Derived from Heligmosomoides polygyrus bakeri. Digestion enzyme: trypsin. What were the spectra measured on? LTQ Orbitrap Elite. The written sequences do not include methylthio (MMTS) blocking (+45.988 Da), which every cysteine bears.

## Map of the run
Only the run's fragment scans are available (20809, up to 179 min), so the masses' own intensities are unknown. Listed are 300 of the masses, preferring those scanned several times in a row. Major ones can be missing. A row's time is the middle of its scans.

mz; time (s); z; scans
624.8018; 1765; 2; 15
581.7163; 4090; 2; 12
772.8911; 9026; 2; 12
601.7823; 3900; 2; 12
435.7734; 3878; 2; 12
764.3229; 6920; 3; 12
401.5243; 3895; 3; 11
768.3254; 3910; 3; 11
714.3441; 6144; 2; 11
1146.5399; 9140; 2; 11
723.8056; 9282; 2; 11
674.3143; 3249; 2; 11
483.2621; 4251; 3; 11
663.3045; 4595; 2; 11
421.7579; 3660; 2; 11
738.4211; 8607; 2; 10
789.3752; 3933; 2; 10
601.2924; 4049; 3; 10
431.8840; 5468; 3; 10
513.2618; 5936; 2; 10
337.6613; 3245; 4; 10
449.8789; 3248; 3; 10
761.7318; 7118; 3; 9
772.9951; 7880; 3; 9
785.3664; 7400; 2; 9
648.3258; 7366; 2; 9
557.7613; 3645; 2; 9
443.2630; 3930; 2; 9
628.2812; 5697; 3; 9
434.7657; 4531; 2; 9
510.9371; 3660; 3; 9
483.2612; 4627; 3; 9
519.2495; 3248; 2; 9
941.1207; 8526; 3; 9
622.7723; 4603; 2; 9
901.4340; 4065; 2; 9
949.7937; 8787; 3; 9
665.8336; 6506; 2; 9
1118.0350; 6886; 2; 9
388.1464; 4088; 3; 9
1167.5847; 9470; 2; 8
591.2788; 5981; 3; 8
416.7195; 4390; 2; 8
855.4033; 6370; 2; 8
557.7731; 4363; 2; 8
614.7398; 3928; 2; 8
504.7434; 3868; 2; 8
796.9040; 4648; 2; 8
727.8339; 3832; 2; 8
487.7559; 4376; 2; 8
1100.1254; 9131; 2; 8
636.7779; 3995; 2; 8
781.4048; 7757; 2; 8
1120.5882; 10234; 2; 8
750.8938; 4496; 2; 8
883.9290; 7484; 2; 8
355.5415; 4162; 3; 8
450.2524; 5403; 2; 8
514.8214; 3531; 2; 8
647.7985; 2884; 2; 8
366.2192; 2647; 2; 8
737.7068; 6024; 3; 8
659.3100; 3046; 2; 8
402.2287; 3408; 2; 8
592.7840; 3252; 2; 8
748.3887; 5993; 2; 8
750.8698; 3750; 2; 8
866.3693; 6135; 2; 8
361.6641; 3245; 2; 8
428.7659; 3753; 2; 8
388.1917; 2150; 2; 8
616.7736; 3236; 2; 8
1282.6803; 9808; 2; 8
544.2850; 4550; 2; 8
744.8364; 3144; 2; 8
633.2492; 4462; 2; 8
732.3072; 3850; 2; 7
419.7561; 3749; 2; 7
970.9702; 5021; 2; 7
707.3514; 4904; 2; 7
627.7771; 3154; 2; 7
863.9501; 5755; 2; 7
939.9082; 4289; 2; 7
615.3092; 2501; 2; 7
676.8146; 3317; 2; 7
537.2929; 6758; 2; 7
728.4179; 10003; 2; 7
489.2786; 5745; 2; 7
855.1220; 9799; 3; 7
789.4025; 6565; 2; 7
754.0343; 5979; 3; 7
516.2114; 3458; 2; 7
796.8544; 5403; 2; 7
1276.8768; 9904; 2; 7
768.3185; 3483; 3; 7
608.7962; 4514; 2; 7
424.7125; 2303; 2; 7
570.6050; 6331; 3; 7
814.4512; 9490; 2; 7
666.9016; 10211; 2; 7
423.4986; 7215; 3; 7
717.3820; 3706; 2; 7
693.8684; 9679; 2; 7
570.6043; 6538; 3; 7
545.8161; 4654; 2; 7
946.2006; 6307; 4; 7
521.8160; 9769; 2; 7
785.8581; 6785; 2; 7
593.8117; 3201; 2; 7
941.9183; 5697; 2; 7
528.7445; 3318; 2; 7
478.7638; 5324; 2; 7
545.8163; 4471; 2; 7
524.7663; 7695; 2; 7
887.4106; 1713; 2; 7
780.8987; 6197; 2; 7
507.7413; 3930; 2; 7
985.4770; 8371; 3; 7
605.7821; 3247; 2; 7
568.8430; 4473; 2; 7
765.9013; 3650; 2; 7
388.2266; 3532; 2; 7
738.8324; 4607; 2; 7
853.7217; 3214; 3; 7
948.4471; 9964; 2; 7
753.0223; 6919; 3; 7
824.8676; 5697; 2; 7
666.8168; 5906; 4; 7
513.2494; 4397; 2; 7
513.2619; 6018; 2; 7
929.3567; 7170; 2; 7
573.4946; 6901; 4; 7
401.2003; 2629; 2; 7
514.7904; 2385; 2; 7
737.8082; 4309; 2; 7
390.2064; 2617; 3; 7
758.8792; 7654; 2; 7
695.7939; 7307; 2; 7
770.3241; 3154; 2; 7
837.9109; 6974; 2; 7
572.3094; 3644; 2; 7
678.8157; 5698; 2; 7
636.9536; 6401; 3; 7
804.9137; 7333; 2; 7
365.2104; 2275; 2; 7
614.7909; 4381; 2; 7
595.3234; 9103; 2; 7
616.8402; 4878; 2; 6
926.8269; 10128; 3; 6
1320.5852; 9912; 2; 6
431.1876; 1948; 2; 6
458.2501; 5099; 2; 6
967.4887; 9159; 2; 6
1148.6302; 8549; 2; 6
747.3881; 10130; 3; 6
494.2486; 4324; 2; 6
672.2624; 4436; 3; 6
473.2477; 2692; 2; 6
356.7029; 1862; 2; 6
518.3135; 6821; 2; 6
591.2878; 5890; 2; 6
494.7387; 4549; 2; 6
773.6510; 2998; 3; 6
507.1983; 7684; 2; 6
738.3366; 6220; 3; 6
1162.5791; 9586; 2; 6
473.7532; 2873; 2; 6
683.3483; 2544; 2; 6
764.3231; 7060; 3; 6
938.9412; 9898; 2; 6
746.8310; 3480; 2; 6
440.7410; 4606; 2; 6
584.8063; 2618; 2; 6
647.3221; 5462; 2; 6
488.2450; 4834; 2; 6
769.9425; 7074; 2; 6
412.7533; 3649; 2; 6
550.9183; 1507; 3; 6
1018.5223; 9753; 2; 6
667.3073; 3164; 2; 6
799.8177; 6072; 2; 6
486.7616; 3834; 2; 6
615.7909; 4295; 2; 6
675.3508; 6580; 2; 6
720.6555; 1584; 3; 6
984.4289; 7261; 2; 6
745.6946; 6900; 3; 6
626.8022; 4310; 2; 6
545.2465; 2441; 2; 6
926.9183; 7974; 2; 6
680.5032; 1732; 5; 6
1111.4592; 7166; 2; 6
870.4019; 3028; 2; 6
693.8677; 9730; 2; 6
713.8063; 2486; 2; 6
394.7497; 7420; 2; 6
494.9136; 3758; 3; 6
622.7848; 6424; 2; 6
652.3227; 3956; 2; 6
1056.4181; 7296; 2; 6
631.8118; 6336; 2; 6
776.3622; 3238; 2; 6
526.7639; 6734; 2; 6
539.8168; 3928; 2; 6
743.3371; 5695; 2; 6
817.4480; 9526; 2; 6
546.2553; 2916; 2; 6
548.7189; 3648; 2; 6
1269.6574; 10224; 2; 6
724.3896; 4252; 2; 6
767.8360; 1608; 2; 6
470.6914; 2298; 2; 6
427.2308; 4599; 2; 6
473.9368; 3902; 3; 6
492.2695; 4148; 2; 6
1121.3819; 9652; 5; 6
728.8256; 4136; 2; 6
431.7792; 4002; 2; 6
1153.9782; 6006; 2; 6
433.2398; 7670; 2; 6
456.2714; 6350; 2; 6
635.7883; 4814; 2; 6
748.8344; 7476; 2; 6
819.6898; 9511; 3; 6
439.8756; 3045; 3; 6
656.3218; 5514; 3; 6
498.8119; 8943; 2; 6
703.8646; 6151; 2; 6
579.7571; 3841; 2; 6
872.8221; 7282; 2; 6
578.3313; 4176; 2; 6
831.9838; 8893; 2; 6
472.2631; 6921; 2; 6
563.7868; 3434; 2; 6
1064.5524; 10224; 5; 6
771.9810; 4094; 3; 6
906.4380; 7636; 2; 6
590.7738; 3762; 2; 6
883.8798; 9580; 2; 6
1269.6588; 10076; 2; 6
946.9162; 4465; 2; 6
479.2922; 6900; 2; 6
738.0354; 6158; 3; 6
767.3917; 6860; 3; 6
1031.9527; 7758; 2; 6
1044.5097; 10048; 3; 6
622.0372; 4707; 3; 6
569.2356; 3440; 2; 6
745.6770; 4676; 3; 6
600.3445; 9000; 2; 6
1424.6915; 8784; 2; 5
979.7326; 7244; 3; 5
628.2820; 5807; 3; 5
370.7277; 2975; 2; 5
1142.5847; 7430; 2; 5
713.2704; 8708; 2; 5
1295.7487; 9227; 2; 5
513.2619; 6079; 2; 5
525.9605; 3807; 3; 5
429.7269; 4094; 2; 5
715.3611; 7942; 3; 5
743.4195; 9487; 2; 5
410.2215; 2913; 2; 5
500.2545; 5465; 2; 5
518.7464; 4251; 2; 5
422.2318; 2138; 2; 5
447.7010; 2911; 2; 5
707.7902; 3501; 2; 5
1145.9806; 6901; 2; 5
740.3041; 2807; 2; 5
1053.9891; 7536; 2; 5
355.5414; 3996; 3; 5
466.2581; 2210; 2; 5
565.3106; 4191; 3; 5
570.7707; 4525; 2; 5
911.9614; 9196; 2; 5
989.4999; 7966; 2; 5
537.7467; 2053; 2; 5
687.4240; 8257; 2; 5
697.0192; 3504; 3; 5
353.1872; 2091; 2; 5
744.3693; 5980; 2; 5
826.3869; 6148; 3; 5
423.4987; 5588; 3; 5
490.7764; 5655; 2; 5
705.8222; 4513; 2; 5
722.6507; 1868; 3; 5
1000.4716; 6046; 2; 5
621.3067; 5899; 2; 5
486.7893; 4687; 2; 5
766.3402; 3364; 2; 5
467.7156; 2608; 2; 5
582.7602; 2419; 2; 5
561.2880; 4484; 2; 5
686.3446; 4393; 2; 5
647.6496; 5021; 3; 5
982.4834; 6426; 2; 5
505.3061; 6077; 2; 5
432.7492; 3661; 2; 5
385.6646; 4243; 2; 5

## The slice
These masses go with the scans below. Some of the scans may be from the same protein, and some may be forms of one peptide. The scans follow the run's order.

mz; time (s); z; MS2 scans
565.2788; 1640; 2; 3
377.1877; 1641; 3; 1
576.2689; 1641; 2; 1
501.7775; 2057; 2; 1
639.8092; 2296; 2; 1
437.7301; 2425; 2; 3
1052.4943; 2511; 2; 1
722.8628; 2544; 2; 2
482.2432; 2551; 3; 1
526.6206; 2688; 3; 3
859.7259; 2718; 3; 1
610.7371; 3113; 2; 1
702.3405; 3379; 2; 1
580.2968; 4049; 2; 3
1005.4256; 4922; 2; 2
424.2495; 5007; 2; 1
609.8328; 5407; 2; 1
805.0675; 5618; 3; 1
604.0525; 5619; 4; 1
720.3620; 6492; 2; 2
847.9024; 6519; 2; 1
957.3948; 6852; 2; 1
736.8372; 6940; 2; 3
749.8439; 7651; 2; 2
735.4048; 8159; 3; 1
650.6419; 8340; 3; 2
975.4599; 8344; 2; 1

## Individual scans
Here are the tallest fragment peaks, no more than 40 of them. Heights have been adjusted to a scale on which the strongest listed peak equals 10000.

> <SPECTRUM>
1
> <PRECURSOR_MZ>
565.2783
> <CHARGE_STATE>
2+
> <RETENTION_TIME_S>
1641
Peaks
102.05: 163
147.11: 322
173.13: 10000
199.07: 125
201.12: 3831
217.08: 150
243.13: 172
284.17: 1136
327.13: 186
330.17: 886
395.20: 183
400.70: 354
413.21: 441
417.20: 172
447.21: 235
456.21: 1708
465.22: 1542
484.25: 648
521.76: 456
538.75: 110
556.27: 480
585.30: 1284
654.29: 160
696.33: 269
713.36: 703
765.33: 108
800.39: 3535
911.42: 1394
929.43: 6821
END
Ion assignments: 147.11 (y1), 284.17 (y2), 413.21 (y3), 484.25 (y4), 585.30 (y5), 713.36 (y6), 800.39 (y7), 400.70 (y7(2+)), 929.43 (y8), 465.22 (y8(2+)), 521.76 (y9(2+)), 201.12 (b2), 330.17 (b3), 417.20 (b4), 395.20 (y3-18), 696.33 (y6-17), 911.42 (y8-18), 456.21 (y8-18(2+)), 173.13 (a2), 556.27 (precursor-18(2+)), 199.07 (ES-18 internal), 217.08 (ES internal), 243.13 (IE internal), 102.05 (Imm-E)
Best candidate: SIESQTAEHK (prob. 99%)

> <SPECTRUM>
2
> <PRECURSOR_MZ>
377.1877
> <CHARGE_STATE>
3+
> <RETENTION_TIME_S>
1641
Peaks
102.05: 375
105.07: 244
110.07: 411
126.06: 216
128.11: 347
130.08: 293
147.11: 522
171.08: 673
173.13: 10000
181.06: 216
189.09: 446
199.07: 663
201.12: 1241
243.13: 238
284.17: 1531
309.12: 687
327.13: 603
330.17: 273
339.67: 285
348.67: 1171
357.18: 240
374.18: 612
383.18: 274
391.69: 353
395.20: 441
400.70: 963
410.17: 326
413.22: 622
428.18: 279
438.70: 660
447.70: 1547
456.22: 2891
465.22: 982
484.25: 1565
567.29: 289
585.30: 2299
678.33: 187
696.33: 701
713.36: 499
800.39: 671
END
The same neutral mass as scan 1, at another charge and at about the same time. The peaks in common include scan 1's y2, y3, y4, y5, y6, y7, y7(2+) and y8(2+).
Ion assignments: 147.11 (y1), 284.17 (y2), 413.22 (y3), 484.25 (y4), 585.30 (y5), 713.36 (y6), 357.18 (y6(2+)), 800.39 (y7), 400.70 (y7(2+)), 465.22 (y8(2+)), 201.12 (b2), 330.17 (b3), 395.20 (y3-18), 567.29 (y5-18), 696.33 (y6-17), 348.67 (y6-17(2+)), 391.69 (y7-18(2+)), 456.22 (y8-18(2+)), 173.13 (a2), 243.13 (IE internal), 110.07 (Imm-H)
Best candidate: SIESQTAEHK (prob. 99%)

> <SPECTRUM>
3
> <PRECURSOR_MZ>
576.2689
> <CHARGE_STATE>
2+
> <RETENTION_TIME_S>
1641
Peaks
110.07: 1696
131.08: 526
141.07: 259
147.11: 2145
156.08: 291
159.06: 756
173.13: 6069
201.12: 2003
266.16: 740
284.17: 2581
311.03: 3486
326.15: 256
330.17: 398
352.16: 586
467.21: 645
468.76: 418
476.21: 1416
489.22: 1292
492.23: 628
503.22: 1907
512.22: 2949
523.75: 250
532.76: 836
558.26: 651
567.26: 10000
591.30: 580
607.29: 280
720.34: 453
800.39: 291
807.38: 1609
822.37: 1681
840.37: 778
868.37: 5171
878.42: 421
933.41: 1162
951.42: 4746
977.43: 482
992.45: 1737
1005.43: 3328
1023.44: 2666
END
Against scan 1, the neutral mass is about 21.98 Da heavier. The peaks in common include that scan's b2, b3, y1 and y2. Moved by the same mass, divided by the ion's charge: scan 1's y5 to 607.29, y7 to 822.37, y8 to 951.42, y8(2+) to 476.21, y9(2+) to 532.76.
Ion assignments: 147.11 (y1), 284.17 (y2), 607.29 (y5), 822.37 (y7), 951.42 (y8), 476.21 (y8(2+)), 532.76 (y9(2+)), 201.12 (b2), 330.17 (b3), 868.37 (b8), 1005.43 (b9), 503.22 (b9(2+)), 266.16 (y2-18), 933.41 (y8-18), 467.21 (y8-18(2+)), 523.75 (y9-18(2+)), 173.13 (a2), 840.37 (a8), 977.43 (a9), 567.26 (precursor-18(2+)), 110.07 (Imm-H)
Best candidate: SIESQTAEHK with a sodium ion in place of a proton (+21.982 Da); the site is not settled (prob. 90%)

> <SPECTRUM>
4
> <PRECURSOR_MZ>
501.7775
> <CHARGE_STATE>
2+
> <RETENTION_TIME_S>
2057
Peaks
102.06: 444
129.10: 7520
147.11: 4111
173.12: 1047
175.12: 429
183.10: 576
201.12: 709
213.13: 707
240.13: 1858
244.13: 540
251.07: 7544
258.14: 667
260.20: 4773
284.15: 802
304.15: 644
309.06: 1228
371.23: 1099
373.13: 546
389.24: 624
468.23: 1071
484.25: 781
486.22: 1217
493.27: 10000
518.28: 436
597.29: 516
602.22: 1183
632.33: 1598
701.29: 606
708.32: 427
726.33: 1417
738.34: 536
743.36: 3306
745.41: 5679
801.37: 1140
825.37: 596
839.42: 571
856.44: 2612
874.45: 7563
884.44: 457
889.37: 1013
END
Ion assignments: 147.11 (y1), 260.20 (y2), 389.24 (y3), 518.28 (y4), 632.33 (y5), 745.41 (y6), 874.45 (y7), 371.23 (b3), 743.36 (b6), 856.44 (b7), 129.10 (y1-18), 240.13 (b2-18), 597.29 (b5-17), 726.33 (b6-17), 839.42 (b7-17), 493.27 (precursor-17(2+)), 486.22 (ELNE internal)
Best candidate: KELNEEIK (prob. 99%)

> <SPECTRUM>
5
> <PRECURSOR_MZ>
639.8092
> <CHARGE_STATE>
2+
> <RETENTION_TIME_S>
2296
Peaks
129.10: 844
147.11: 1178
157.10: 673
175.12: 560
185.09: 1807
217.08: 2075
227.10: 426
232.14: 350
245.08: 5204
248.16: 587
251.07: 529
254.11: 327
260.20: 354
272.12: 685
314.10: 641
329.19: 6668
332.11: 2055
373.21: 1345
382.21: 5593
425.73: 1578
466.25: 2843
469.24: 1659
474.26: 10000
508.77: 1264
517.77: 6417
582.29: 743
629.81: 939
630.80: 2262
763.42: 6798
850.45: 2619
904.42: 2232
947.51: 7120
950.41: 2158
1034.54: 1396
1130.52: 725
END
Ion assignments: 175.12 (y1), 232.14 (y2), 329.19 (y3), 466.25 (y4), 763.42 (y7), 382.21 (y7(2+)), 850.45 (y8), 425.73 (y8(2+)), 947.51 (y9), 474.26 (y9(2+)), 1034.54 (y10), 517.77 (y10(2+)), 582.29 (y11(2+)), 245.08 (b2), 332.11 (b3), 950.41 (b9), 373.21 (y7-18(2+)), 508.77 (y10-18(2+)), 314.10 (b3-18), 217.08 (a2), 630.80 (precursor-18(2+)), 157.10 (SP-28 internal), 185.09 (SP internal), 254.11 (SPS-18 internal), 272.12 (SPS internal)
Best candidate: DESPSPSLHPGR (prob. 99%)

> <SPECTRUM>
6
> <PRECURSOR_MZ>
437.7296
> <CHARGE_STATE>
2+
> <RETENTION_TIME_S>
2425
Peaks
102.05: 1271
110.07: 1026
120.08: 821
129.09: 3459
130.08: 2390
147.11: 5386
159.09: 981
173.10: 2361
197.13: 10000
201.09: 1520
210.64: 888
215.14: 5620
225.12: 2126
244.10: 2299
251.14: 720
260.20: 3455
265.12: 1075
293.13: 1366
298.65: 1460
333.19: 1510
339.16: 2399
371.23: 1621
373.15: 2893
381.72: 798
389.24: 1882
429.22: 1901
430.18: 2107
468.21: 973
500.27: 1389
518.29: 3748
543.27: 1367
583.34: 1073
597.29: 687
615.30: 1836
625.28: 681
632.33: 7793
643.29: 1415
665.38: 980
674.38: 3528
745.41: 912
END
Relative to scan 4, this peptide measures about 128.10 Da lighter. Shared peaks include scan 4's y1, y2, y3, y4, y5 and y6.
Ion assignments: 147.11 (y1), 260.20 (y2), 389.24 (y3), 518.29 (y4), 632.33 (y5), 745.41 (y6), 371.23 (y3-18), 500.27 (y4-18), 615.30 (y5-17), 225.12 (b2-18), 339.16 (b3-18), 468.21 (b4-18), 102.05 (a1), 215.14 (a2), 429.22 (precursor-17(2+))
Best candidate: ELNEEIK (prob. 99%)

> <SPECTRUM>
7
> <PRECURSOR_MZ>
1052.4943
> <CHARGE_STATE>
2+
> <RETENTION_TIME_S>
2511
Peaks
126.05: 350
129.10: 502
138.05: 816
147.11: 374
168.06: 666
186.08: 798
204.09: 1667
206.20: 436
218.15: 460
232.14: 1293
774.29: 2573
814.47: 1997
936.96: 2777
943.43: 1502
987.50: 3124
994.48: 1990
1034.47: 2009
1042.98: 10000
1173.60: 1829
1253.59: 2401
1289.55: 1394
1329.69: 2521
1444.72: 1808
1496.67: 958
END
Ion assignments: 147.11 (y1), 218.15 (y2), 814.47 (y7), 1173.60 (y10), 1329.69 (y12), 1444.72 (y13), 936.96 (y17(2+)), 994.48 (y18(2+)), 774.29 (b7), 943.43 (b17(2+)), 129.10 (y1-18), 1042.98 (precursor-18(2+))
Best candidate: DDNEGKDGVEETPIKEEAK picked at isotope +1 (prob. 90%)

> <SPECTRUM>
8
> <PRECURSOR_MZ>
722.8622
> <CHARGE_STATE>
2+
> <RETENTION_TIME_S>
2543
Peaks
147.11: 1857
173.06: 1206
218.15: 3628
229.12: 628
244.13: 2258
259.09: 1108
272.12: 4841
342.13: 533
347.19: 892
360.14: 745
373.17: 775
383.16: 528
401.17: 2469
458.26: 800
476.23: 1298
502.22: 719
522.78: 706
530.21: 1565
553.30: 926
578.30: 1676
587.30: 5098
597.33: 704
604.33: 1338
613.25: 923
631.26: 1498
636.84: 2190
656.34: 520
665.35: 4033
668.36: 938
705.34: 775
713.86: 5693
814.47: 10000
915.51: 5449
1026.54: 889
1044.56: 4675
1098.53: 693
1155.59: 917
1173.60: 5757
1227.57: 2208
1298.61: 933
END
Ion assignments: 147.11 (y1), 218.15 (y2), 347.19 (y3), 476.23 (y4), 604.33 (y5), 814.47 (y7), 915.51 (y8), 458.26 (y8(2+)), 1044.56 (y9), 522.78 (y9(2+)), 1173.60 (y10), 587.30 (y10(2+)), 636.84 (y11(2+)), 665.35 (y12(2+)), 272.12 (b3), 401.17 (b4), 530.21 (b5), 631.26 (b6), 1098.53 (b10), 1227.57 (b11), 1298.61 (b12), 1026.54 (y9-18), 1155.59 (y10-18), 578.30 (y10-18(2+)), 656.34 (y12-18(2+)), 383.16 (b4-18), 613.25 (b6-18), 244.13 (a3), 373.17 (a4), 502.22 (a5), 713.86 (precursor-18(2+)), 229.12 (VE internal), 259.09 (EE internal), 342.13 (EET-18 internal), 360.14 (EET internal), 597.33 (PIKEE internal), 668.36 (PIKEEA internal)
Best candidate: DGVEETPIKEEAK (prob. 99%)

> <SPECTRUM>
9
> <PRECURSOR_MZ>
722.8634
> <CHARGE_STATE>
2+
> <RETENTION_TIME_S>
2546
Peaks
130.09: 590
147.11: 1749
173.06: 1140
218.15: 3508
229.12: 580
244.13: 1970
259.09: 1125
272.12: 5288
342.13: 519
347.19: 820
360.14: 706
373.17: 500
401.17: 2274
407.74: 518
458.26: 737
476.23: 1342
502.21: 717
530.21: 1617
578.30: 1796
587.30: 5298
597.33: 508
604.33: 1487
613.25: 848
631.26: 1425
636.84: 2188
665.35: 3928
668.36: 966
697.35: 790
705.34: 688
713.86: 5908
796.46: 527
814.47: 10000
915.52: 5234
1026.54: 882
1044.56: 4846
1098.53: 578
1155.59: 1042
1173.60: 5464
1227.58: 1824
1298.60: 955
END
The same precursor as scan 8 and at about the same time. The peaks in common include scan 8's y7, y8, y8(2+), y9, y10, y10(2+), y11(2+) and y12(2+).
Ion assignments: 147.11 (y1), 218.15 (y2), 347.19 (y3), 476.23 (y4), 604.33 (y5), 814.47 (y7), 407.74 (y7(2+)), 915.52 (y8), 458.26 (y8(2+)), 1044.56 (y9), 1173.60 (y10), 587.30 (y10(2+)), 636.84 (y11(2+)), 665.35 (y12(2+)), 272.12 (b3), 401.17 (b4), 530.21 (b5), 631.26 (b6), 1098.53 (b10), 1227.58 (b11), 1298.60 (b12), 130.09 (y1-17), 796.46 (y7-18), 1026.54 (y9-18), 1155.59 (y10-18), 578.30 (y10-18(2+)), 613.25 (b6-18), 244.13 (a3), 373.17 (a4), 502.21 (a5), 713.86 (precursor-18(2+)), 229.12 (VE internal), 259.09 (EE internal), 342.13 (EET-18 internal), 360.14 (EET internal), 597.33 (PIKEE internal), 668.36 (PIKEEA internal)
Best candidate: DGVEETPIKEEAK (prob. 99%)

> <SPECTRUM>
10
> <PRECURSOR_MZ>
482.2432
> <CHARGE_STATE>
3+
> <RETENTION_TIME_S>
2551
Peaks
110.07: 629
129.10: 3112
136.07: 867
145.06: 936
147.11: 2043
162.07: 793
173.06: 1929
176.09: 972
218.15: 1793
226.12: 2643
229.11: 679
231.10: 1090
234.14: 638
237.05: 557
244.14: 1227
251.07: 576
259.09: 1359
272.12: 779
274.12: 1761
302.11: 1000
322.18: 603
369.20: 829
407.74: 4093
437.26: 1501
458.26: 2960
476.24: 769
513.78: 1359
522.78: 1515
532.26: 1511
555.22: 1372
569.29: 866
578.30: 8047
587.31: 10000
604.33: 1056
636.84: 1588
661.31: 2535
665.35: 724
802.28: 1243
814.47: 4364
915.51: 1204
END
The same neutral mass as scan 8, in a different charge state and at about the same time. Recurring here: that scan's y5, y7, y8, y8(2+), y9(2+), y10(2+), y11(2+) and y12(2+).
Ion assignments: 147.11 (y1), 218.15 (y2), 476.24 (y4), 604.33 (y5), 814.47 (y7), 407.74 (y7(2+)), 915.51 (y8), 458.26 (y8(2+)), 522.78 (y9(2+)), 587.31 (y10(2+)), 636.84 (y11(2+)), 665.35 (y12(2+)), 173.06 (b2), 272.12 (b3), 513.78 (y9-18(2+)), 578.30 (y10-18(2+)), 145.06 (a2), 231.10 (ET internal), 259.09 (EE internal)
Best candidate: DGVEETPIKEEAK (prob. 99%)

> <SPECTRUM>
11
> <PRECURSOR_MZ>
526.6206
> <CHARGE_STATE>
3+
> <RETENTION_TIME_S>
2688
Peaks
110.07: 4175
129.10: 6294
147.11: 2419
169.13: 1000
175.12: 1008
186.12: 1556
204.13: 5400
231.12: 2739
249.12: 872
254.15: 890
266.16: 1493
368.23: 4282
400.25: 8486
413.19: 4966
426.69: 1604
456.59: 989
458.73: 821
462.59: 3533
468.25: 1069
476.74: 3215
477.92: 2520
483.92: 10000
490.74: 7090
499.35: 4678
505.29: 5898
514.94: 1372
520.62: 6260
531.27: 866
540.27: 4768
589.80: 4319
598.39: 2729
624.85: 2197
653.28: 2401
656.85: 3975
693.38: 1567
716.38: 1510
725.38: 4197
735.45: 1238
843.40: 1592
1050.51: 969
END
Ion assignments: 147.11 (y1), 204.13 (y2), 400.25 (y4), 598.39 (y6), 735.45 (y7), 368.23 (y7(2+)), 656.85 (y12(2+)), 725.38 (y13(2+)), 483.92 (y13(3+)), 266.16 (b2), 843.40 (b7), 490.74 (b8(2+)), 540.27 (b9(2+)), 589.80 (b10(2+)), 716.38 (b13(2+)), 129.10 (y1-18), 186.12 (y2-18), 624.85 (y12-64(2+)), 693.38 (y13-64(2+)), 531.27 (b9-18(2+)), 505.29 (precursor-64(3+)), 520.62 (precursor-18(3+)), 254.15 (PVG internal), 110.07 (Imm-H)
Best candidate: KHTM(+15.99)ESLHVVPVGK (prob. 75%); else anything else (prob. 25%)

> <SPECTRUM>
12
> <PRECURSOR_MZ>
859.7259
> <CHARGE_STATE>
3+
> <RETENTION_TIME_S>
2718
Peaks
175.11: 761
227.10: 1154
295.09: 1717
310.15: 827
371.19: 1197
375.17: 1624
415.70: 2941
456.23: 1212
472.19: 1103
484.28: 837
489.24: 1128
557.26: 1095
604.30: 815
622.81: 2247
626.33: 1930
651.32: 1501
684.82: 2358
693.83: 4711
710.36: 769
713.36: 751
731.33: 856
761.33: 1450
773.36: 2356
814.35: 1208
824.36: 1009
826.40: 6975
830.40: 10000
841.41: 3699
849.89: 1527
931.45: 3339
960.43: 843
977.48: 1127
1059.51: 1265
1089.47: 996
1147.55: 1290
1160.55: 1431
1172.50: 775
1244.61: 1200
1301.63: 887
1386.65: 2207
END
Ion assignments: 604.30 (y5), 830.40 (y7), 415.70 (y7(2+)), 931.45 (y8), 1059.51 (y9), 1160.55 (y10), 1386.65 (y12), 693.83 (y12(2+)), 761.33 (b7), 960.43 (b9), 1089.47 (b10), 684.82 (y12-18(2+)), 814.35 (b8-18), 1172.50 (b11-18), 227.10 (PE internal), 557.26 (PETQT internal)
Best candidate: TTTEAQEAQETPETQTPETQEAR picked at isotope +1 (prob. 90%)

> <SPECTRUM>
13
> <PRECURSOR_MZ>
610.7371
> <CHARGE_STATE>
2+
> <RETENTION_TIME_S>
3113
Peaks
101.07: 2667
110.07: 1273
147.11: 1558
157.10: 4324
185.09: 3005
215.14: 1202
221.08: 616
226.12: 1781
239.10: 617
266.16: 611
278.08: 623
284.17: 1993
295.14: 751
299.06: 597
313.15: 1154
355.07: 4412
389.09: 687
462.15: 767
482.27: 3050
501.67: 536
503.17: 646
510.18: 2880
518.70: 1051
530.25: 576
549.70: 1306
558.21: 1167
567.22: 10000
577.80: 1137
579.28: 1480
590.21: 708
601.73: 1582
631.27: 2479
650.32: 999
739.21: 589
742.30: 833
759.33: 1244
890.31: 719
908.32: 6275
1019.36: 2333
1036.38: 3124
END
Ion assignments: 147.11 (y1), 284.17 (y2), 482.27 (y4), 631.27 (y5), 759.33 (y6), 908.32 (y7), 1036.38 (y8), 518.70 (y8(2+)), 567.22 (y9(2+)), 185.09 (b2), 313.15 (b3), 462.15 (b4), 739.21 (b6), 266.16 (y2-18), 742.30 (y6-17), 890.31 (y7-18), 1019.36 (y8-17), 510.18 (y8-17(2+)), 558.21 (y9-18(2+)), 295.14 (b3-18), 157.10 (a2), 601.73 (precursor-18(2+)), 226.12 (PQ internal), 503.17 (PQCQ internal), 101.07 (Imm-Q), 110.07 (Imm-H)
Best candidate: SPQCQCPTHK (prob. 99%)

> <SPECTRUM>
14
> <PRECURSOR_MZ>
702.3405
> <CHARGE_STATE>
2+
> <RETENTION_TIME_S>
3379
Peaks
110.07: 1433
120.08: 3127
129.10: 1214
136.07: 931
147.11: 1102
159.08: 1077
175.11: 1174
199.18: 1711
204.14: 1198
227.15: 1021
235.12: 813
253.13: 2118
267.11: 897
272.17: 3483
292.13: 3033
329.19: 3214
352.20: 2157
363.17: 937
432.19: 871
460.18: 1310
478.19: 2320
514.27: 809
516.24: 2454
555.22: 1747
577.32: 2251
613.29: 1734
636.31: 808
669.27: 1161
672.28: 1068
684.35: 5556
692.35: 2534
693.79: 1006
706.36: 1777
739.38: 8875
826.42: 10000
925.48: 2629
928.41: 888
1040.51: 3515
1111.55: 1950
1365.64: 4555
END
Ion assignments: 329.19 (y3), 514.27 (y5), 739.38 (y7), 826.42 (y8), 925.48 (y9), 1040.51 (y10), 1111.55 (y11), 292.13 (b3), 363.17 (b4), 478.19 (b5), 460.18 (b5-18), 928.41 (b10-18), 120.08 (Imm-F)
Best candidate: SGFADVSPQGQPGR picked at isotope +1 (prob. 99%)

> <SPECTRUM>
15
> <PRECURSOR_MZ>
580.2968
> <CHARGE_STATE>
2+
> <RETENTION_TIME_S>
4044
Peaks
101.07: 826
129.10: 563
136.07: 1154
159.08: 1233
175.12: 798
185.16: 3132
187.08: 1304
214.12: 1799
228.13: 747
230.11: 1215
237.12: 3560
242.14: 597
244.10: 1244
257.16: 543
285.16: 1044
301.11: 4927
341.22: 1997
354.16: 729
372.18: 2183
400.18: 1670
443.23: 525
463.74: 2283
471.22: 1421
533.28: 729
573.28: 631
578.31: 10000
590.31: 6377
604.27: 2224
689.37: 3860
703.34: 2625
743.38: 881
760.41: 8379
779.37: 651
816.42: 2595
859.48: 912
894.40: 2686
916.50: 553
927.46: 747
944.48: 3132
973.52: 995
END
Ion assignments: 230.11 (y2), 533.28 (y4), 590.31 (y5), 689.37 (y6), 760.41 (y7), 859.48 (y8), 916.50 (y9), 973.52 (y10), 301.11 (b4), 400.18 (b5), 471.22 (b6), 573.28 (y5-17), 743.38 (y7-17), 159.08 (a2), 443.23 (a6), 214.12 (GGV internal), 228.13 (GVA internal), 285.16 (AGGV internal)
Best candidate: DAGGVAVGFRPN (prob. 99%)

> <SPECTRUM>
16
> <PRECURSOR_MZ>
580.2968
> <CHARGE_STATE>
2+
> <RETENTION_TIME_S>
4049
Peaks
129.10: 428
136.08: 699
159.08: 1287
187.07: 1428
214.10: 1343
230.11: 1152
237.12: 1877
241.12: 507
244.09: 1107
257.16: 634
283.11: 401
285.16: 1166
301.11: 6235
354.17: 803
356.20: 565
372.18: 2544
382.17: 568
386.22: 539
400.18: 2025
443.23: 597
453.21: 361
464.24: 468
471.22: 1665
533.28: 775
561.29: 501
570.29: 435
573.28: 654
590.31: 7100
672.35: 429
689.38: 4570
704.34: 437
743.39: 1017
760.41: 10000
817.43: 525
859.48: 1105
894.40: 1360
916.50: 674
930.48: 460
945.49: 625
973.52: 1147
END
Same precursor as scan 15 and at about the same time. The peaks in common include scan 15's y2, y4, y5, y6, y7, y8, y9 and y10.
Ion assignments: 230.11 (y2), 386.22 (y3), 533.28 (y4), 590.31 (y5), 689.38 (y6), 760.41 (y7), 859.48 (y8), 916.50 (y9), 973.52 (y10), 187.07 (b2), 244.09 (b3), 301.11 (b4), 400.18 (b5), 471.22 (b6), 570.29 (b7), 930.48 (b10), 573.28 (y5-17), 672.35 (y6-17), 743.39 (y7-17), 382.17 (b5-18), 453.21 (b6-18), 159.08 (a2), 443.23 (a6), 285.16 (AGGV internal)
Best candidate: DAGGVAVGFRPN (prob. 99%)

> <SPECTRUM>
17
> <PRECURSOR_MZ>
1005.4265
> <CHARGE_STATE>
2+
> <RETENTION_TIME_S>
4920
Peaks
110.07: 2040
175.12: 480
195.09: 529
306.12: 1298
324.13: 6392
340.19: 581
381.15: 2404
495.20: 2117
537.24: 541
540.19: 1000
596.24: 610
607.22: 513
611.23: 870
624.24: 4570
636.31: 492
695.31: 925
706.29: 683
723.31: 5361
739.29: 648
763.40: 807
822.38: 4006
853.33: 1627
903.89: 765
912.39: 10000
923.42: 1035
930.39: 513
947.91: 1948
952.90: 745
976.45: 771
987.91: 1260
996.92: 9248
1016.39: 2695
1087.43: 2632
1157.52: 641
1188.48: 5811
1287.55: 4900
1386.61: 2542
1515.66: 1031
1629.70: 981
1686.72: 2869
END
Ion assignments: 175.12 (y1), 540.19 (y4), 611.23 (y5), 739.29 (y6), 853.33 (y7), 1016.39 (y8), 1087.43 (y9), 1188.48 (y10), 1287.55 (y11), 1386.61 (y12), 1515.66 (y13), 1629.70 (y14), 912.39 (y16(2+)), 947.91 (y17(2+)), 324.13 (b3), 381.15 (b4), 495.20 (b5), 624.24 (b6), 723.31 (b7), 822.38 (b8), 923.42 (b9), 1157.52 (b11), 903.89 (y16-17(2+)), 306.12 (b3-18), 607.22 (b6-17), 706.29 (b7-17), 976.45 (b10-18), 596.24 (a6), 695.31 (a7), 996.92 (precursor-17(2+)), 195.09 (HG internal), 110.07 (Imm-H)
Best candidate: DAHGNEVVTAYNQASECR (prob. 99%)

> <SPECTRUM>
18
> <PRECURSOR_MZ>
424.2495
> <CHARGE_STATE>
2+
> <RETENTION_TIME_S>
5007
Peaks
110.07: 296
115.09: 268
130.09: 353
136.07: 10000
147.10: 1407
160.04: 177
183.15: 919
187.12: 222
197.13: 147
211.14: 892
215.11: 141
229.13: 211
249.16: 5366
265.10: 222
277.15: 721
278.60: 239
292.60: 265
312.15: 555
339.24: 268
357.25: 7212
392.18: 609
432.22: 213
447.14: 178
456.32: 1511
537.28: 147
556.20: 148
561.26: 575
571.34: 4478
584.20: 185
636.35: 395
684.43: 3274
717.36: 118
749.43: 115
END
Ion assignments: 357.25 (y3), 456.32 (y4), 571.34 (y5), 684.43 (y6), 277.15 (b2), 392.18 (b3), 130.09 (y1-17), 339.24 (y3-18), 249.16 (a2), 183.15 (PL-28 internal), 197.13 (VP internal), 211.14 (PL internal), 312.15 (DVP internal), 136.07 (Imm-Y)
Best candidate: YLDVPLK (prob. 98%)

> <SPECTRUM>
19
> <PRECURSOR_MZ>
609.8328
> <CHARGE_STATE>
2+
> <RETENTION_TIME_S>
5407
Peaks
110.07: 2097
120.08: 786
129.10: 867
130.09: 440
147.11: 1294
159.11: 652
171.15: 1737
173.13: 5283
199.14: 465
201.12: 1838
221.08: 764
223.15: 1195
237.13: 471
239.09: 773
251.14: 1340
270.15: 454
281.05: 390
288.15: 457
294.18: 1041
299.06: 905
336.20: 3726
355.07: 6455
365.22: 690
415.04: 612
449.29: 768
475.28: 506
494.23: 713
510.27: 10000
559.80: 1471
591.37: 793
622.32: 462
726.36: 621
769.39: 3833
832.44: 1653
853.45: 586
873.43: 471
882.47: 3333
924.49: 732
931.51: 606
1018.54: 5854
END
Ion assignments: 147.11 (y1), 832.44 (y7), 931.51 (y8), 1018.54 (y9), 201.12 (b2), 288.15 (b3), 129.10 (y1-18), 130.09 (y1-17), 726.36 (b7-18), 173.13 (a2)
Best candidate: TVSVDELTNLK (prob. 85%); else anything else (prob. 15%)

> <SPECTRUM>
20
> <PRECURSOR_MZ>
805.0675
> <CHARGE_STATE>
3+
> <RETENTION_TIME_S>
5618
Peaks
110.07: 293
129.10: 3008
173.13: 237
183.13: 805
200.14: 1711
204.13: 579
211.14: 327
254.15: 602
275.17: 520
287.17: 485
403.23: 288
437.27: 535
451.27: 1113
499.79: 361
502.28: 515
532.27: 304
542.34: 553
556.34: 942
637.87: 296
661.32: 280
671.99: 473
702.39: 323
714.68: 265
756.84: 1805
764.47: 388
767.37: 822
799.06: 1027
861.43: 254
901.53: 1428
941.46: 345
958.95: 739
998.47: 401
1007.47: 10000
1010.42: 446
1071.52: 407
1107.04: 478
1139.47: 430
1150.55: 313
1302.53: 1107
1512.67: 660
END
Ion assignments: 275.17 (y3), 403.23 (y4), 532.27 (y5), 661.32 (y6), 861.43 (y8), 1010.42 (y9), 1139.47 (y10), 1302.53 (y11), 1512.67 (y13), 756.84 (y13(2+)), 958.95 (y17(2+)), 1007.47 (y18(2+)), 1071.52 (y19(2+)), 714.68 (y19(3+)), 1107.04 (y20(2+)), 1150.55 (y21(2+)), 767.37 (y21(3+)), 764.47 (b8), 901.53 (b9), 451.27 (b9(2+)), 499.79 (b10(2+)), 556.34 (b11(2+)), 637.87 (b12(2+)), 702.39 (b13(2+)), 941.46 (b17(2+)), 129.10 (y1-18), 998.47 (y18-18(2+)), 254.15 (b3-18), 173.13 (a2), 799.06 (precursor-18(3+)), 200.14 (AK internal), 211.14 (PL internal), 287.17 (SAK internal), 502.28 (PPLGH internal), 110.07 (Imm-H)
Best candidate: LSAKPPLGHPIYECSLEEQAGK (prob. 99%)

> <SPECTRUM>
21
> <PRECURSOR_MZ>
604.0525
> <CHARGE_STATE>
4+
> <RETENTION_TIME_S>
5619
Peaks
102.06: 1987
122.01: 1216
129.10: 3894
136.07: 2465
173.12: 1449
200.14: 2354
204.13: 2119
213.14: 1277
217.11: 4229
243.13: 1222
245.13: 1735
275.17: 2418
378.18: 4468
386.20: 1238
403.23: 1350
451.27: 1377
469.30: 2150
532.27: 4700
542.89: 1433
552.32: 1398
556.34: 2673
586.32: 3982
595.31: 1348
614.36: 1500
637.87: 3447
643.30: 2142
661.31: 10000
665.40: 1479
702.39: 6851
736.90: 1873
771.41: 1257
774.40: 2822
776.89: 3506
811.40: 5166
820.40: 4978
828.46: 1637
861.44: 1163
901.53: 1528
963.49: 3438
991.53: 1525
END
Same neutral mass as scan 20, in a different charge state and at about the same time. Recurring here: scan 20's b11(2+), b12(2+), b13(2+), y3, y4, y5, y6 and y8.
Ion assignments: 204.13 (y2), 275.17 (y3), 403.23 (y4), 532.27 (y5), 661.31 (y6), 774.40 (y7), 861.44 (y8), 901.53 (b9), 451.27 (b9(2+)), 556.34 (b11(2+)), 637.87 (b12(2+)), 702.39 (b13(2+)), 776.89 (b14(2+)), 820.40 (b15(2+)), 386.20 (y4-17), 643.30 (y6-18), 811.40 (b15-18(2+)), 243.13 (LE internal), 102.06 (Imm-E), 136.07 (Imm-Y)
Best candidate: LSAKPPLGHPIYECSLEEQAGK (prob. 99%)

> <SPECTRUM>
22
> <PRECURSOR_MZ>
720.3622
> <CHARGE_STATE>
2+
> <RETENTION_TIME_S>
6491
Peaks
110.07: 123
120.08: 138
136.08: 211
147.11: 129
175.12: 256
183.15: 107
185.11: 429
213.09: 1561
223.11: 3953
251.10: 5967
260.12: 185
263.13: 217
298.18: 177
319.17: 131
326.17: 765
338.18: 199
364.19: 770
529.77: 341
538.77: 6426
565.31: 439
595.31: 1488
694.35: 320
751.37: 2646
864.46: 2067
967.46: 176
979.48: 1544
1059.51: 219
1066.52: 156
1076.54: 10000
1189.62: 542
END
Ion assignments: 175.12 (y1), 338.18 (y2), 565.31 (y4), 694.35 (y5), 751.37 (y6), 864.46 (y7), 979.48 (y8), 1076.54 (y9), 538.77 (y9(2+)), 1189.62 (y10), 595.31 (y10(2+)), 251.10 (b2), 364.19 (b3), 1059.51 (y9-17), 529.77 (y9-18(2+)), 223.11 (a2), 213.09 (PD internal), 326.17 (LPD internal), 136.08 (Imm-Y)
Best candidate: SYLPDIGENLYR (prob. 99%)

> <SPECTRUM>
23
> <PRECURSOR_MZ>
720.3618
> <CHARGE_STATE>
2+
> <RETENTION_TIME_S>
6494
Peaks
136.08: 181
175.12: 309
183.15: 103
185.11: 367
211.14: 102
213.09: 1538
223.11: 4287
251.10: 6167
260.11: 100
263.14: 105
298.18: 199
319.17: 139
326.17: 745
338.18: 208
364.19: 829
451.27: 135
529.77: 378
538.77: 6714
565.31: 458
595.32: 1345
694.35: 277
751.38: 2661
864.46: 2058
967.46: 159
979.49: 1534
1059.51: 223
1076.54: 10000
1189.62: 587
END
Same precursor as scan 22 and at about the same time. The peaks in common include scan 22's y5, y6, y7, y8, y9, y9(2+), y10 and y10(2+).
Ion assignments: 175.12 (y1), 338.18 (y2), 451.27 (y3), 565.31 (y4), 694.35 (y5), 751.38 (y6), 864.46 (y7), 979.49 (y8), 1076.54 (y9), 538.77 (y9(2+)), 1189.62 (y10), 595.32 (y10(2+)), 251.10 (b2), 364.19 (b3), 1059.51 (y9-17), 529.77 (y9-18(2+)), 223.11 (a2), 183.15 (LP-28 internal), 211.14 (LP internal), 213.09 (PD internal), 326.17 (LPD internal), 136.08 (Imm-Y)
Best candidate: SYLPDIGENLYR (prob. 99%)

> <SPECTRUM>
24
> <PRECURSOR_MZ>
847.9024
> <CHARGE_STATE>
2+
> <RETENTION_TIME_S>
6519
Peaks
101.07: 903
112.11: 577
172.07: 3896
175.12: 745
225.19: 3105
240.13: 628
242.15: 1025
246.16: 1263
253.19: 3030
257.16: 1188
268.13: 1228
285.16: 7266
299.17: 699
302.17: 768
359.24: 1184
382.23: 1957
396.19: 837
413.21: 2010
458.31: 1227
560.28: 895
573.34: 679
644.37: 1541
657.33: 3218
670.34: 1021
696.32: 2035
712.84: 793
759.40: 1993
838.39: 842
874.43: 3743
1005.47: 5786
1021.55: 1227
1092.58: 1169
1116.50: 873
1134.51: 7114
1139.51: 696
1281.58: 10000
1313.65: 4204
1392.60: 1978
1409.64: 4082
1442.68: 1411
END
Ion assignments: 175.12 (y1), 246.16 (y2), 359.24 (y3), 458.31 (y4), 573.34 (y5), 644.37 (y6), 759.40 (y7), 874.43 (y8), 1005.47 (y9), 1134.51 (y10), 1281.58 (y11), 1409.64 (y12), 172.07 (b2), 285.16 (b3), 413.21 (b4), 560.28 (b5), 1116.50 (y10-18), 1392.60 (y12-17), 696.32 (y12-18(2+)), 268.13 (b3-17), 396.19 (b4-17), 257.16 (a3), 838.39 (precursor-18(2+)), 242.15 (LQ internal), 299.17 (GLQ internal), 101.07 (Imm-Q)
Best candidate: NGLQFEMDDADVIAR picked at isotope +1 (prob. 90%)

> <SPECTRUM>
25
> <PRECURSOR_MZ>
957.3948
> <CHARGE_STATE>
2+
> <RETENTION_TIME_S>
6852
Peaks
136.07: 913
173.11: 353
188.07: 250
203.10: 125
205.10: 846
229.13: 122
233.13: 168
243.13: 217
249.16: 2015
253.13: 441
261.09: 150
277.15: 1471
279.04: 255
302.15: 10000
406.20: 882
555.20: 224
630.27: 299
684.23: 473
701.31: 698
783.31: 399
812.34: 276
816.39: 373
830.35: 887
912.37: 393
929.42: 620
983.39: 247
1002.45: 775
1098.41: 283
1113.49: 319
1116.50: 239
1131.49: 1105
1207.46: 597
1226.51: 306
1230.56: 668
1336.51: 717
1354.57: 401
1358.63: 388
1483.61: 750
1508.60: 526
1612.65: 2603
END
Ion assignments: 205.10 (y1), 302.15 (y2), 816.39 (y6), 1002.45 (y8), 1131.49 (y9), 1230.56 (y10), 1508.60 (y12), 277.15 (b2), 406.20 (b3), 555.20 (b4), 684.23 (b5), 783.31 (b6), 983.39 (b8), 1098.41 (b9), 1226.51 (b10), 1354.57 (b11), 1483.61 (b12), 1612.65 (b13), 1113.49 (y9-18), 249.16 (a2), 243.13 (LE internal), 136.07 (Imm-Y)
Best candidate: YLECEVEADKQEEPW (prob. 90%)

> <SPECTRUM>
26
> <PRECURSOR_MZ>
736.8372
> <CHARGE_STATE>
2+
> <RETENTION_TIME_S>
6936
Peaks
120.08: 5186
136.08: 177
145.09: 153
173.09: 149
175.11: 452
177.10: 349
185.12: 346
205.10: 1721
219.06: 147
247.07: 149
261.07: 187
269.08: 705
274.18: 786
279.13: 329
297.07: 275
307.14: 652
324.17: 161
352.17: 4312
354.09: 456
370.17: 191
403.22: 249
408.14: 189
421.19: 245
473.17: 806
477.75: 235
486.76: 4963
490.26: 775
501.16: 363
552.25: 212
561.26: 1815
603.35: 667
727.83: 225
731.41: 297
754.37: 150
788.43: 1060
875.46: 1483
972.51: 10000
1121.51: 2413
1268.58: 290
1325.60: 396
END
Ion assignments: 490.26 (y4), 603.35 (y5), 731.41 (y6), 788.43 (y7), 875.46 (y8), 972.51 (y9), 486.76 (y9(2+)), 1121.51 (y10), 561.26 (y10(2+)), 1268.58 (y11), 1325.60 (y12), 205.10 (b2), 352.17 (b3), 501.16 (b4), 477.75 (y9-18(2+)), 552.25 (y10-18(2+)), 177.10 (a2), 324.17 (a3), 473.17 (a4), 727.83 (precursor-18(2+)), 269.08 (FC-28 internal), 297.07 (FC internal), 354.09 (GFC internal), 370.17 (PSGQ internal), 120.08 (Imm-F)
Best candidate: FGFCPSGQLSEVR (prob. 99%)

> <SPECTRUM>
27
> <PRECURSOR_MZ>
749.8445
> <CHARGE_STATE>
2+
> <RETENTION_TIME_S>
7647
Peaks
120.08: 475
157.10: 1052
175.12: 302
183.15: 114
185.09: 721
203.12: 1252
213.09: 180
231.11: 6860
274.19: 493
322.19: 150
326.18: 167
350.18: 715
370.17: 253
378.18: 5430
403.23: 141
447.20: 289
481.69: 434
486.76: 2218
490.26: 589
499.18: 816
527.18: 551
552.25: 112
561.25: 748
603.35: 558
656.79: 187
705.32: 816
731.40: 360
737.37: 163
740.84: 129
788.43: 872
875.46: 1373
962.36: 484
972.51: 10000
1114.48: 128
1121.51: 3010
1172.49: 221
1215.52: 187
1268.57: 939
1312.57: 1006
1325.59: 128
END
Against scan 26, this peptide measures about 26.01 Da heavier. Recurring here: that scan's y7, y8, y9, y9(2+), y10, y10(2+), y11 and y12. Shifted by that mass: that scan's b2 to 231.11, b3 to 378.18, b4 to 527.18.
Ion assignments: 175.12 (y1), 274.19 (y2), 403.23 (y3), 490.26 (y4), 603.35 (y5), 731.40 (y6), 788.43 (y7), 875.46 (y8), 972.51 (y9), 486.76 (y9(2+)), 1121.51 (y10), 561.25 (y10(2+)), 1268.57 (y11), 1325.59 (y12), 231.11 (b2), 378.18 (b3), 527.18 (b4), 552.25 (y10-18(2+)), 203.12 (a2), 350.18 (a3), 499.18 (a4), 740.84 (precursor-18(2+)), 157.10 (PS-28 internal), 185.09 (PS internal), 370.17 (PSGQ internal), 120.08 (Imm-F)
Best candidate: (+26.02)-FGFCPSGQLSEVR (prob. 90%)

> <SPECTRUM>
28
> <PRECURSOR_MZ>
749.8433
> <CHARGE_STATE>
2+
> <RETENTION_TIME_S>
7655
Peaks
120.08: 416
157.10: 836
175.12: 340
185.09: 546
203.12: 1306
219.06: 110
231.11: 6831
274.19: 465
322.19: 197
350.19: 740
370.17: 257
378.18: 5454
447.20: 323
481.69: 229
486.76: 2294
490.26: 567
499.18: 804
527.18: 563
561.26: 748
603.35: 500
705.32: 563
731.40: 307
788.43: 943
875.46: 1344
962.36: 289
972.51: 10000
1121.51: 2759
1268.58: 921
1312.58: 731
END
The same precursor as scan 27 and at about the same time. Recurring here: that scan's y6, y7, y8, y9, y9(2+), y10, y10(2+) and y11.
Ion assignments: 175.12 (y1), 274.19 (y2), 490.26 (y4), 603.35 (y5), 731.40 (y6), 788.43 (y7), 875.46 (y8), 972.51 (y9), 486.76 (y9(2+)), 1121.51 (y10), 561.26 (y10(2+)), 1268.58 (y11), 231.11 (b2), 378.18 (b3), 527.18 (b4), 203.12 (a2), 350.19 (a3), 499.18 (a4), 157.10 (PS-28 internal), 185.09 (PS internal), 370.17 (PSGQ internal), 120.08 (Imm-F)
Best candidate: (+26.02)-FGFCPSGQLSEVR (prob. 90%)

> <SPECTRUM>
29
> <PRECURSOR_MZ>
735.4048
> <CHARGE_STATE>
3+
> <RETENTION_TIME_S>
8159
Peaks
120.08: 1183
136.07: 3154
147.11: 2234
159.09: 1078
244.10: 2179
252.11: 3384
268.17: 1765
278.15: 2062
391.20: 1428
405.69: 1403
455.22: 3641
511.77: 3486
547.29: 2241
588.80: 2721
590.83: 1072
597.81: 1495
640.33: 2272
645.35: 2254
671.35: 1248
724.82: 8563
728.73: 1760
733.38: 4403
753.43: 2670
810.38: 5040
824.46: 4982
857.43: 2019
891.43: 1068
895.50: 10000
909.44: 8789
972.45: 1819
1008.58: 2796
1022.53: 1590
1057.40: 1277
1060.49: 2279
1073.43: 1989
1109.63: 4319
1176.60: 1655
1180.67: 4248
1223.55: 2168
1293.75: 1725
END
Ion assignments: 147.11 (y1), 824.46 (y8), 895.50 (y9), 1008.58 (y10), 1109.63 (y11), 1180.67 (y12), 1293.75 (y13), 252.11 (b2), 810.38 (b8), 405.69 (b8(2+)), 909.44 (b9), 455.22 (b9(2+)), 1022.53 (b10), 511.77 (b10(2+)), 547.29 (b11(2+)), 597.81 (b12(2+)), 891.43 (b9-18), 1176.60 (b12-18), 588.80 (b12-18(2+)), 645.35 (b13-18(2+)), 728.73 (precursor-18(3+))
Best candidate: NHTATDLGVIATIAALEHAGVK picked at isotope +2 (prob. 98%)

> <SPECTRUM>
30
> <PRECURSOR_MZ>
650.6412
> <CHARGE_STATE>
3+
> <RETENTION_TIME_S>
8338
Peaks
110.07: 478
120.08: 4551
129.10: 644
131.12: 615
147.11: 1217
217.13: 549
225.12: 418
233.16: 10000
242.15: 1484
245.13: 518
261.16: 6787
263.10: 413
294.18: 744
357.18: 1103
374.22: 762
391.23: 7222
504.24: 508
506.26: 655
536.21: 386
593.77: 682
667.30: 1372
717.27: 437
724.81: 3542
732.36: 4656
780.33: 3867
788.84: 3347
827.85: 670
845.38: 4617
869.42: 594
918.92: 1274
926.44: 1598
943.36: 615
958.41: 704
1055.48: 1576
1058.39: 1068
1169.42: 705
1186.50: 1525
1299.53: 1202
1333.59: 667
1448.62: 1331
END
Ion assignments: 147.11 (y1), 294.18 (y2), 391.23 (y3), 506.26 (y4), 732.36 (y6), 869.42 (y7), 926.44 (y8), 1055.48 (y9), 593.77 (y10(2+)), 1333.59 (y11), 667.30 (y11(2+)), 1448.62 (y12), 724.81 (y12(2+)), 788.84 (y13(2+)), 845.38 (y14(2+)), 918.92 (y15(2+)), 261.16 (b2), 233.16 (a2), 242.15 (LQ internal), 245.13 (PF internal), 263.10 (DF internal), 357.18 (LQD internal), 504.24 (FLQD internal), 110.07 (Imm-H), 120.08 (Imm-F)
Best candidate: LFLQDFMEGHPEDPFK (prob. 99%)

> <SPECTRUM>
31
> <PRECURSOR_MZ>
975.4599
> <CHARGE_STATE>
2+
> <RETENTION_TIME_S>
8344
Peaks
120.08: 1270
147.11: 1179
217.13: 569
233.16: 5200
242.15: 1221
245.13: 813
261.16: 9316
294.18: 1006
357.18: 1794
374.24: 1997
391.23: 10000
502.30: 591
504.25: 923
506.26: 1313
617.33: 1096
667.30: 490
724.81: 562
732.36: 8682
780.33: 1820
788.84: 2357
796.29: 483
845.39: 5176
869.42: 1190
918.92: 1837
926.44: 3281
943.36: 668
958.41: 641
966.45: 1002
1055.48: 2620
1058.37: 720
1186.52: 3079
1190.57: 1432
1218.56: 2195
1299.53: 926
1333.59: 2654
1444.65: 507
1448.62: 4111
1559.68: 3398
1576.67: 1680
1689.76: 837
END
The same neutral mass as scan 30, at another charge and at about the same time. Shared peaks include scan 30's y9, y11, y11(2+), y12, y12(2+), y13(2+), y14(2+) and y15(2+).
Ion assignments: 147.11 (y1), 294.18 (y2), 391.23 (y3), 506.26 (y4), 732.36 (y6), 869.42 (y7), 926.44 (y8), 1055.48 (y9), 1186.52 (y10), 1333.59 (y11), 667.30 (y11(2+)), 1448.62 (y12), 724.81 (y12(2+)), 1576.67 (y13), 788.84 (y13(2+)), 1689.76 (y14), 845.39 (y14(2+)), 918.92 (y15(2+)), 261.16 (b2), 374.24 (b3), 502.30 (b4), 617.33 (b5), 1218.56 (b10), 1444.65 (b12), 1559.68 (b13), 233.16 (a2), 1190.57 (a10), 966.45 (precursor-18(2+)), 217.13 (PF-28 internal), 242.15 (LQ internal), 245.13 (PF internal), 357.18 (LQD internal), 504.25 (FLQD internal), 120.08 (Imm-F)
Best candidate: LFLQDFMEGHPEDPFK (prob. 99%)

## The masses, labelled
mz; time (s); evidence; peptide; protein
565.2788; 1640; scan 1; SIESQTAEHK; EGF-like domain-containing protein (A0A183FUV5)
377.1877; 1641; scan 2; SIESQTAEHK; EGF-like domain-containing protein (A0A183FUV5)
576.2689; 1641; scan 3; SIESQTAEHK with a sodium ion in place of a proton (+21.982 Da) (unlocalised); EGF-like domain-containing protein (A0A183FUV5)
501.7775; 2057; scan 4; KELNEEIK; EGF-like domain-containing protein (A0A183FUV5)
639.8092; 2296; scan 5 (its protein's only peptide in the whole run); DESPSPSLHPGR; Calcium binding EGF domain protein (A0A183FFJ6) (rests on one peptide)
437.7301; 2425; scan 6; ELNEEIK; EGF-like domain-containing protein (A0A183FUV5)
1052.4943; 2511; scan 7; DDNEGKDGVEETPIKEEAK picked at isotope +1; RRM domain-containing protein (A0A183FI63)
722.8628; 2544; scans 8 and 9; DGVEETPIKEEAK; RRM domain-containing protein (A0A183FI63)
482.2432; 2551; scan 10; DGVEETPIKEEAK; RRM domain-containing protein (A0A183FI63)
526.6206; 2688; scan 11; KHTM(+15.99)ESLHVVPVGK (uncertain); -
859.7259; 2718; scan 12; TTTEAQEAQETPETQTPETQEAR picked at isotope +1; RRM domain-containing protein (A0A183FI63)
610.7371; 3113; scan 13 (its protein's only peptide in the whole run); SPQCQCPTHK; TIL domain-containing protein (A0A183FQC2) (rests on one peptide)
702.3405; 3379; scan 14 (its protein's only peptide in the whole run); SGFADVSPQGQPGR picked at isotope +1; Calcium binding EGF domain protein (A0A183FFJ6) (rests on one peptide)
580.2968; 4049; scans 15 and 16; DAGGVAVGFRPN; EGF-like domain-containing protein (A0A183FUV5)
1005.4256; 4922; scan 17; DAHGNEVVTAYNQASECR; EGF-like domain-containing protein (A0A183FUV5)
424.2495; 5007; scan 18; YLDVPLK; CAP_C domain-containing protein (A0A183FHS4)
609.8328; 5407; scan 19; TVSVDELTNLK; RRM domain-containing protein (A0A183FI63)
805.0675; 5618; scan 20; LSAKPPLGHPIYECSLEEQAGK; CAP_C domain-containing protein (A0A183FHS4)
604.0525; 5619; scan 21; LSAKPPLGHPIYECSLEEQAGK; CAP_C domain-containing protein (A0A183FHS4)
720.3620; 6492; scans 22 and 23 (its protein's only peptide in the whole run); SYLPDIGENLYR; SCP domain-containing protein (A0A183FVD8) (rests on one peptide)
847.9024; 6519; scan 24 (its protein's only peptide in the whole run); NGLQFEMDDADVIAR picked at isotope +1; Cystatin domain-containing protein (A0A183G0P7) (rests on one peptide)
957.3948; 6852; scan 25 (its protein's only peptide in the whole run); YLECEVEADKQEEPW; Cystatin domain-containing protein (A0A183G0P7) (rests on one peptide)
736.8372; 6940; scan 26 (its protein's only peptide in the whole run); FGFCPSGQLSEVR; EGF-like domain-containing protein (A0A183G9C4) (rests on one peptide)
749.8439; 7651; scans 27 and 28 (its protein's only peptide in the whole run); (+26.02)-FGFCPSGQLSEVR; EGF-like domain-containing protein (A0A183G9C4) (rests on one peptide)
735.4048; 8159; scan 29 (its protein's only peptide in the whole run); NHTATDLGVIATIAALEHAGVK picked at isotope +2; 3-ketoacyl-CoA thiolase, mitochondrial (A0A183G223) (rests on one peptide)
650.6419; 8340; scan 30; LFLQDFMEGHPEDPFK; NADP-dependent oxidoreductase domain-containing protein (A0A3P8F2C7)
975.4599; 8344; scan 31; LFLQDFMEGHPEDPFK; NADP-dependent oxidoreductase domain-containing protein (A0A3P8F2C7)

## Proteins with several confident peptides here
- Scans 1, 2, 3, 4, 6, 15, 16 and 17: 5 peptides of EGF-like domain-containing protein (HPBE_LOCUS12017, A0A183FUV5). These scans cover residues 20-31, 123-140 and 164-181 of its 291 residues.
- Scans 5 and 14: 2 peptides of Calcium binding EGF domain protein (HPBE_LOCUS5307, A0A183FFJ6). These scans cover residues 76-87 and 190-203 of its 408 residues.
- Scans 7, 8, 9, 10, 12 and 19: 4 peptides of RRM domain-containing protein (HPBE_LOCUS6544, A0A183FI63). These scans cover residues 6-47 and 129-139 of its 437 residues.
- Scans 18, 20 and 21: 2 peptides of CAP_C domain-containing protein (HPBE_LOCUS6361, A0A183FHS4). These scans cover residues 216-244 of its 317 residues.
- Scans 24 and 25: 2 peptides of Cystatin domain-containing protein (HPBE_LOCUS14681, A0A183G0P7). These scans cover residues 48-62 and 114-128 of its 129 residues.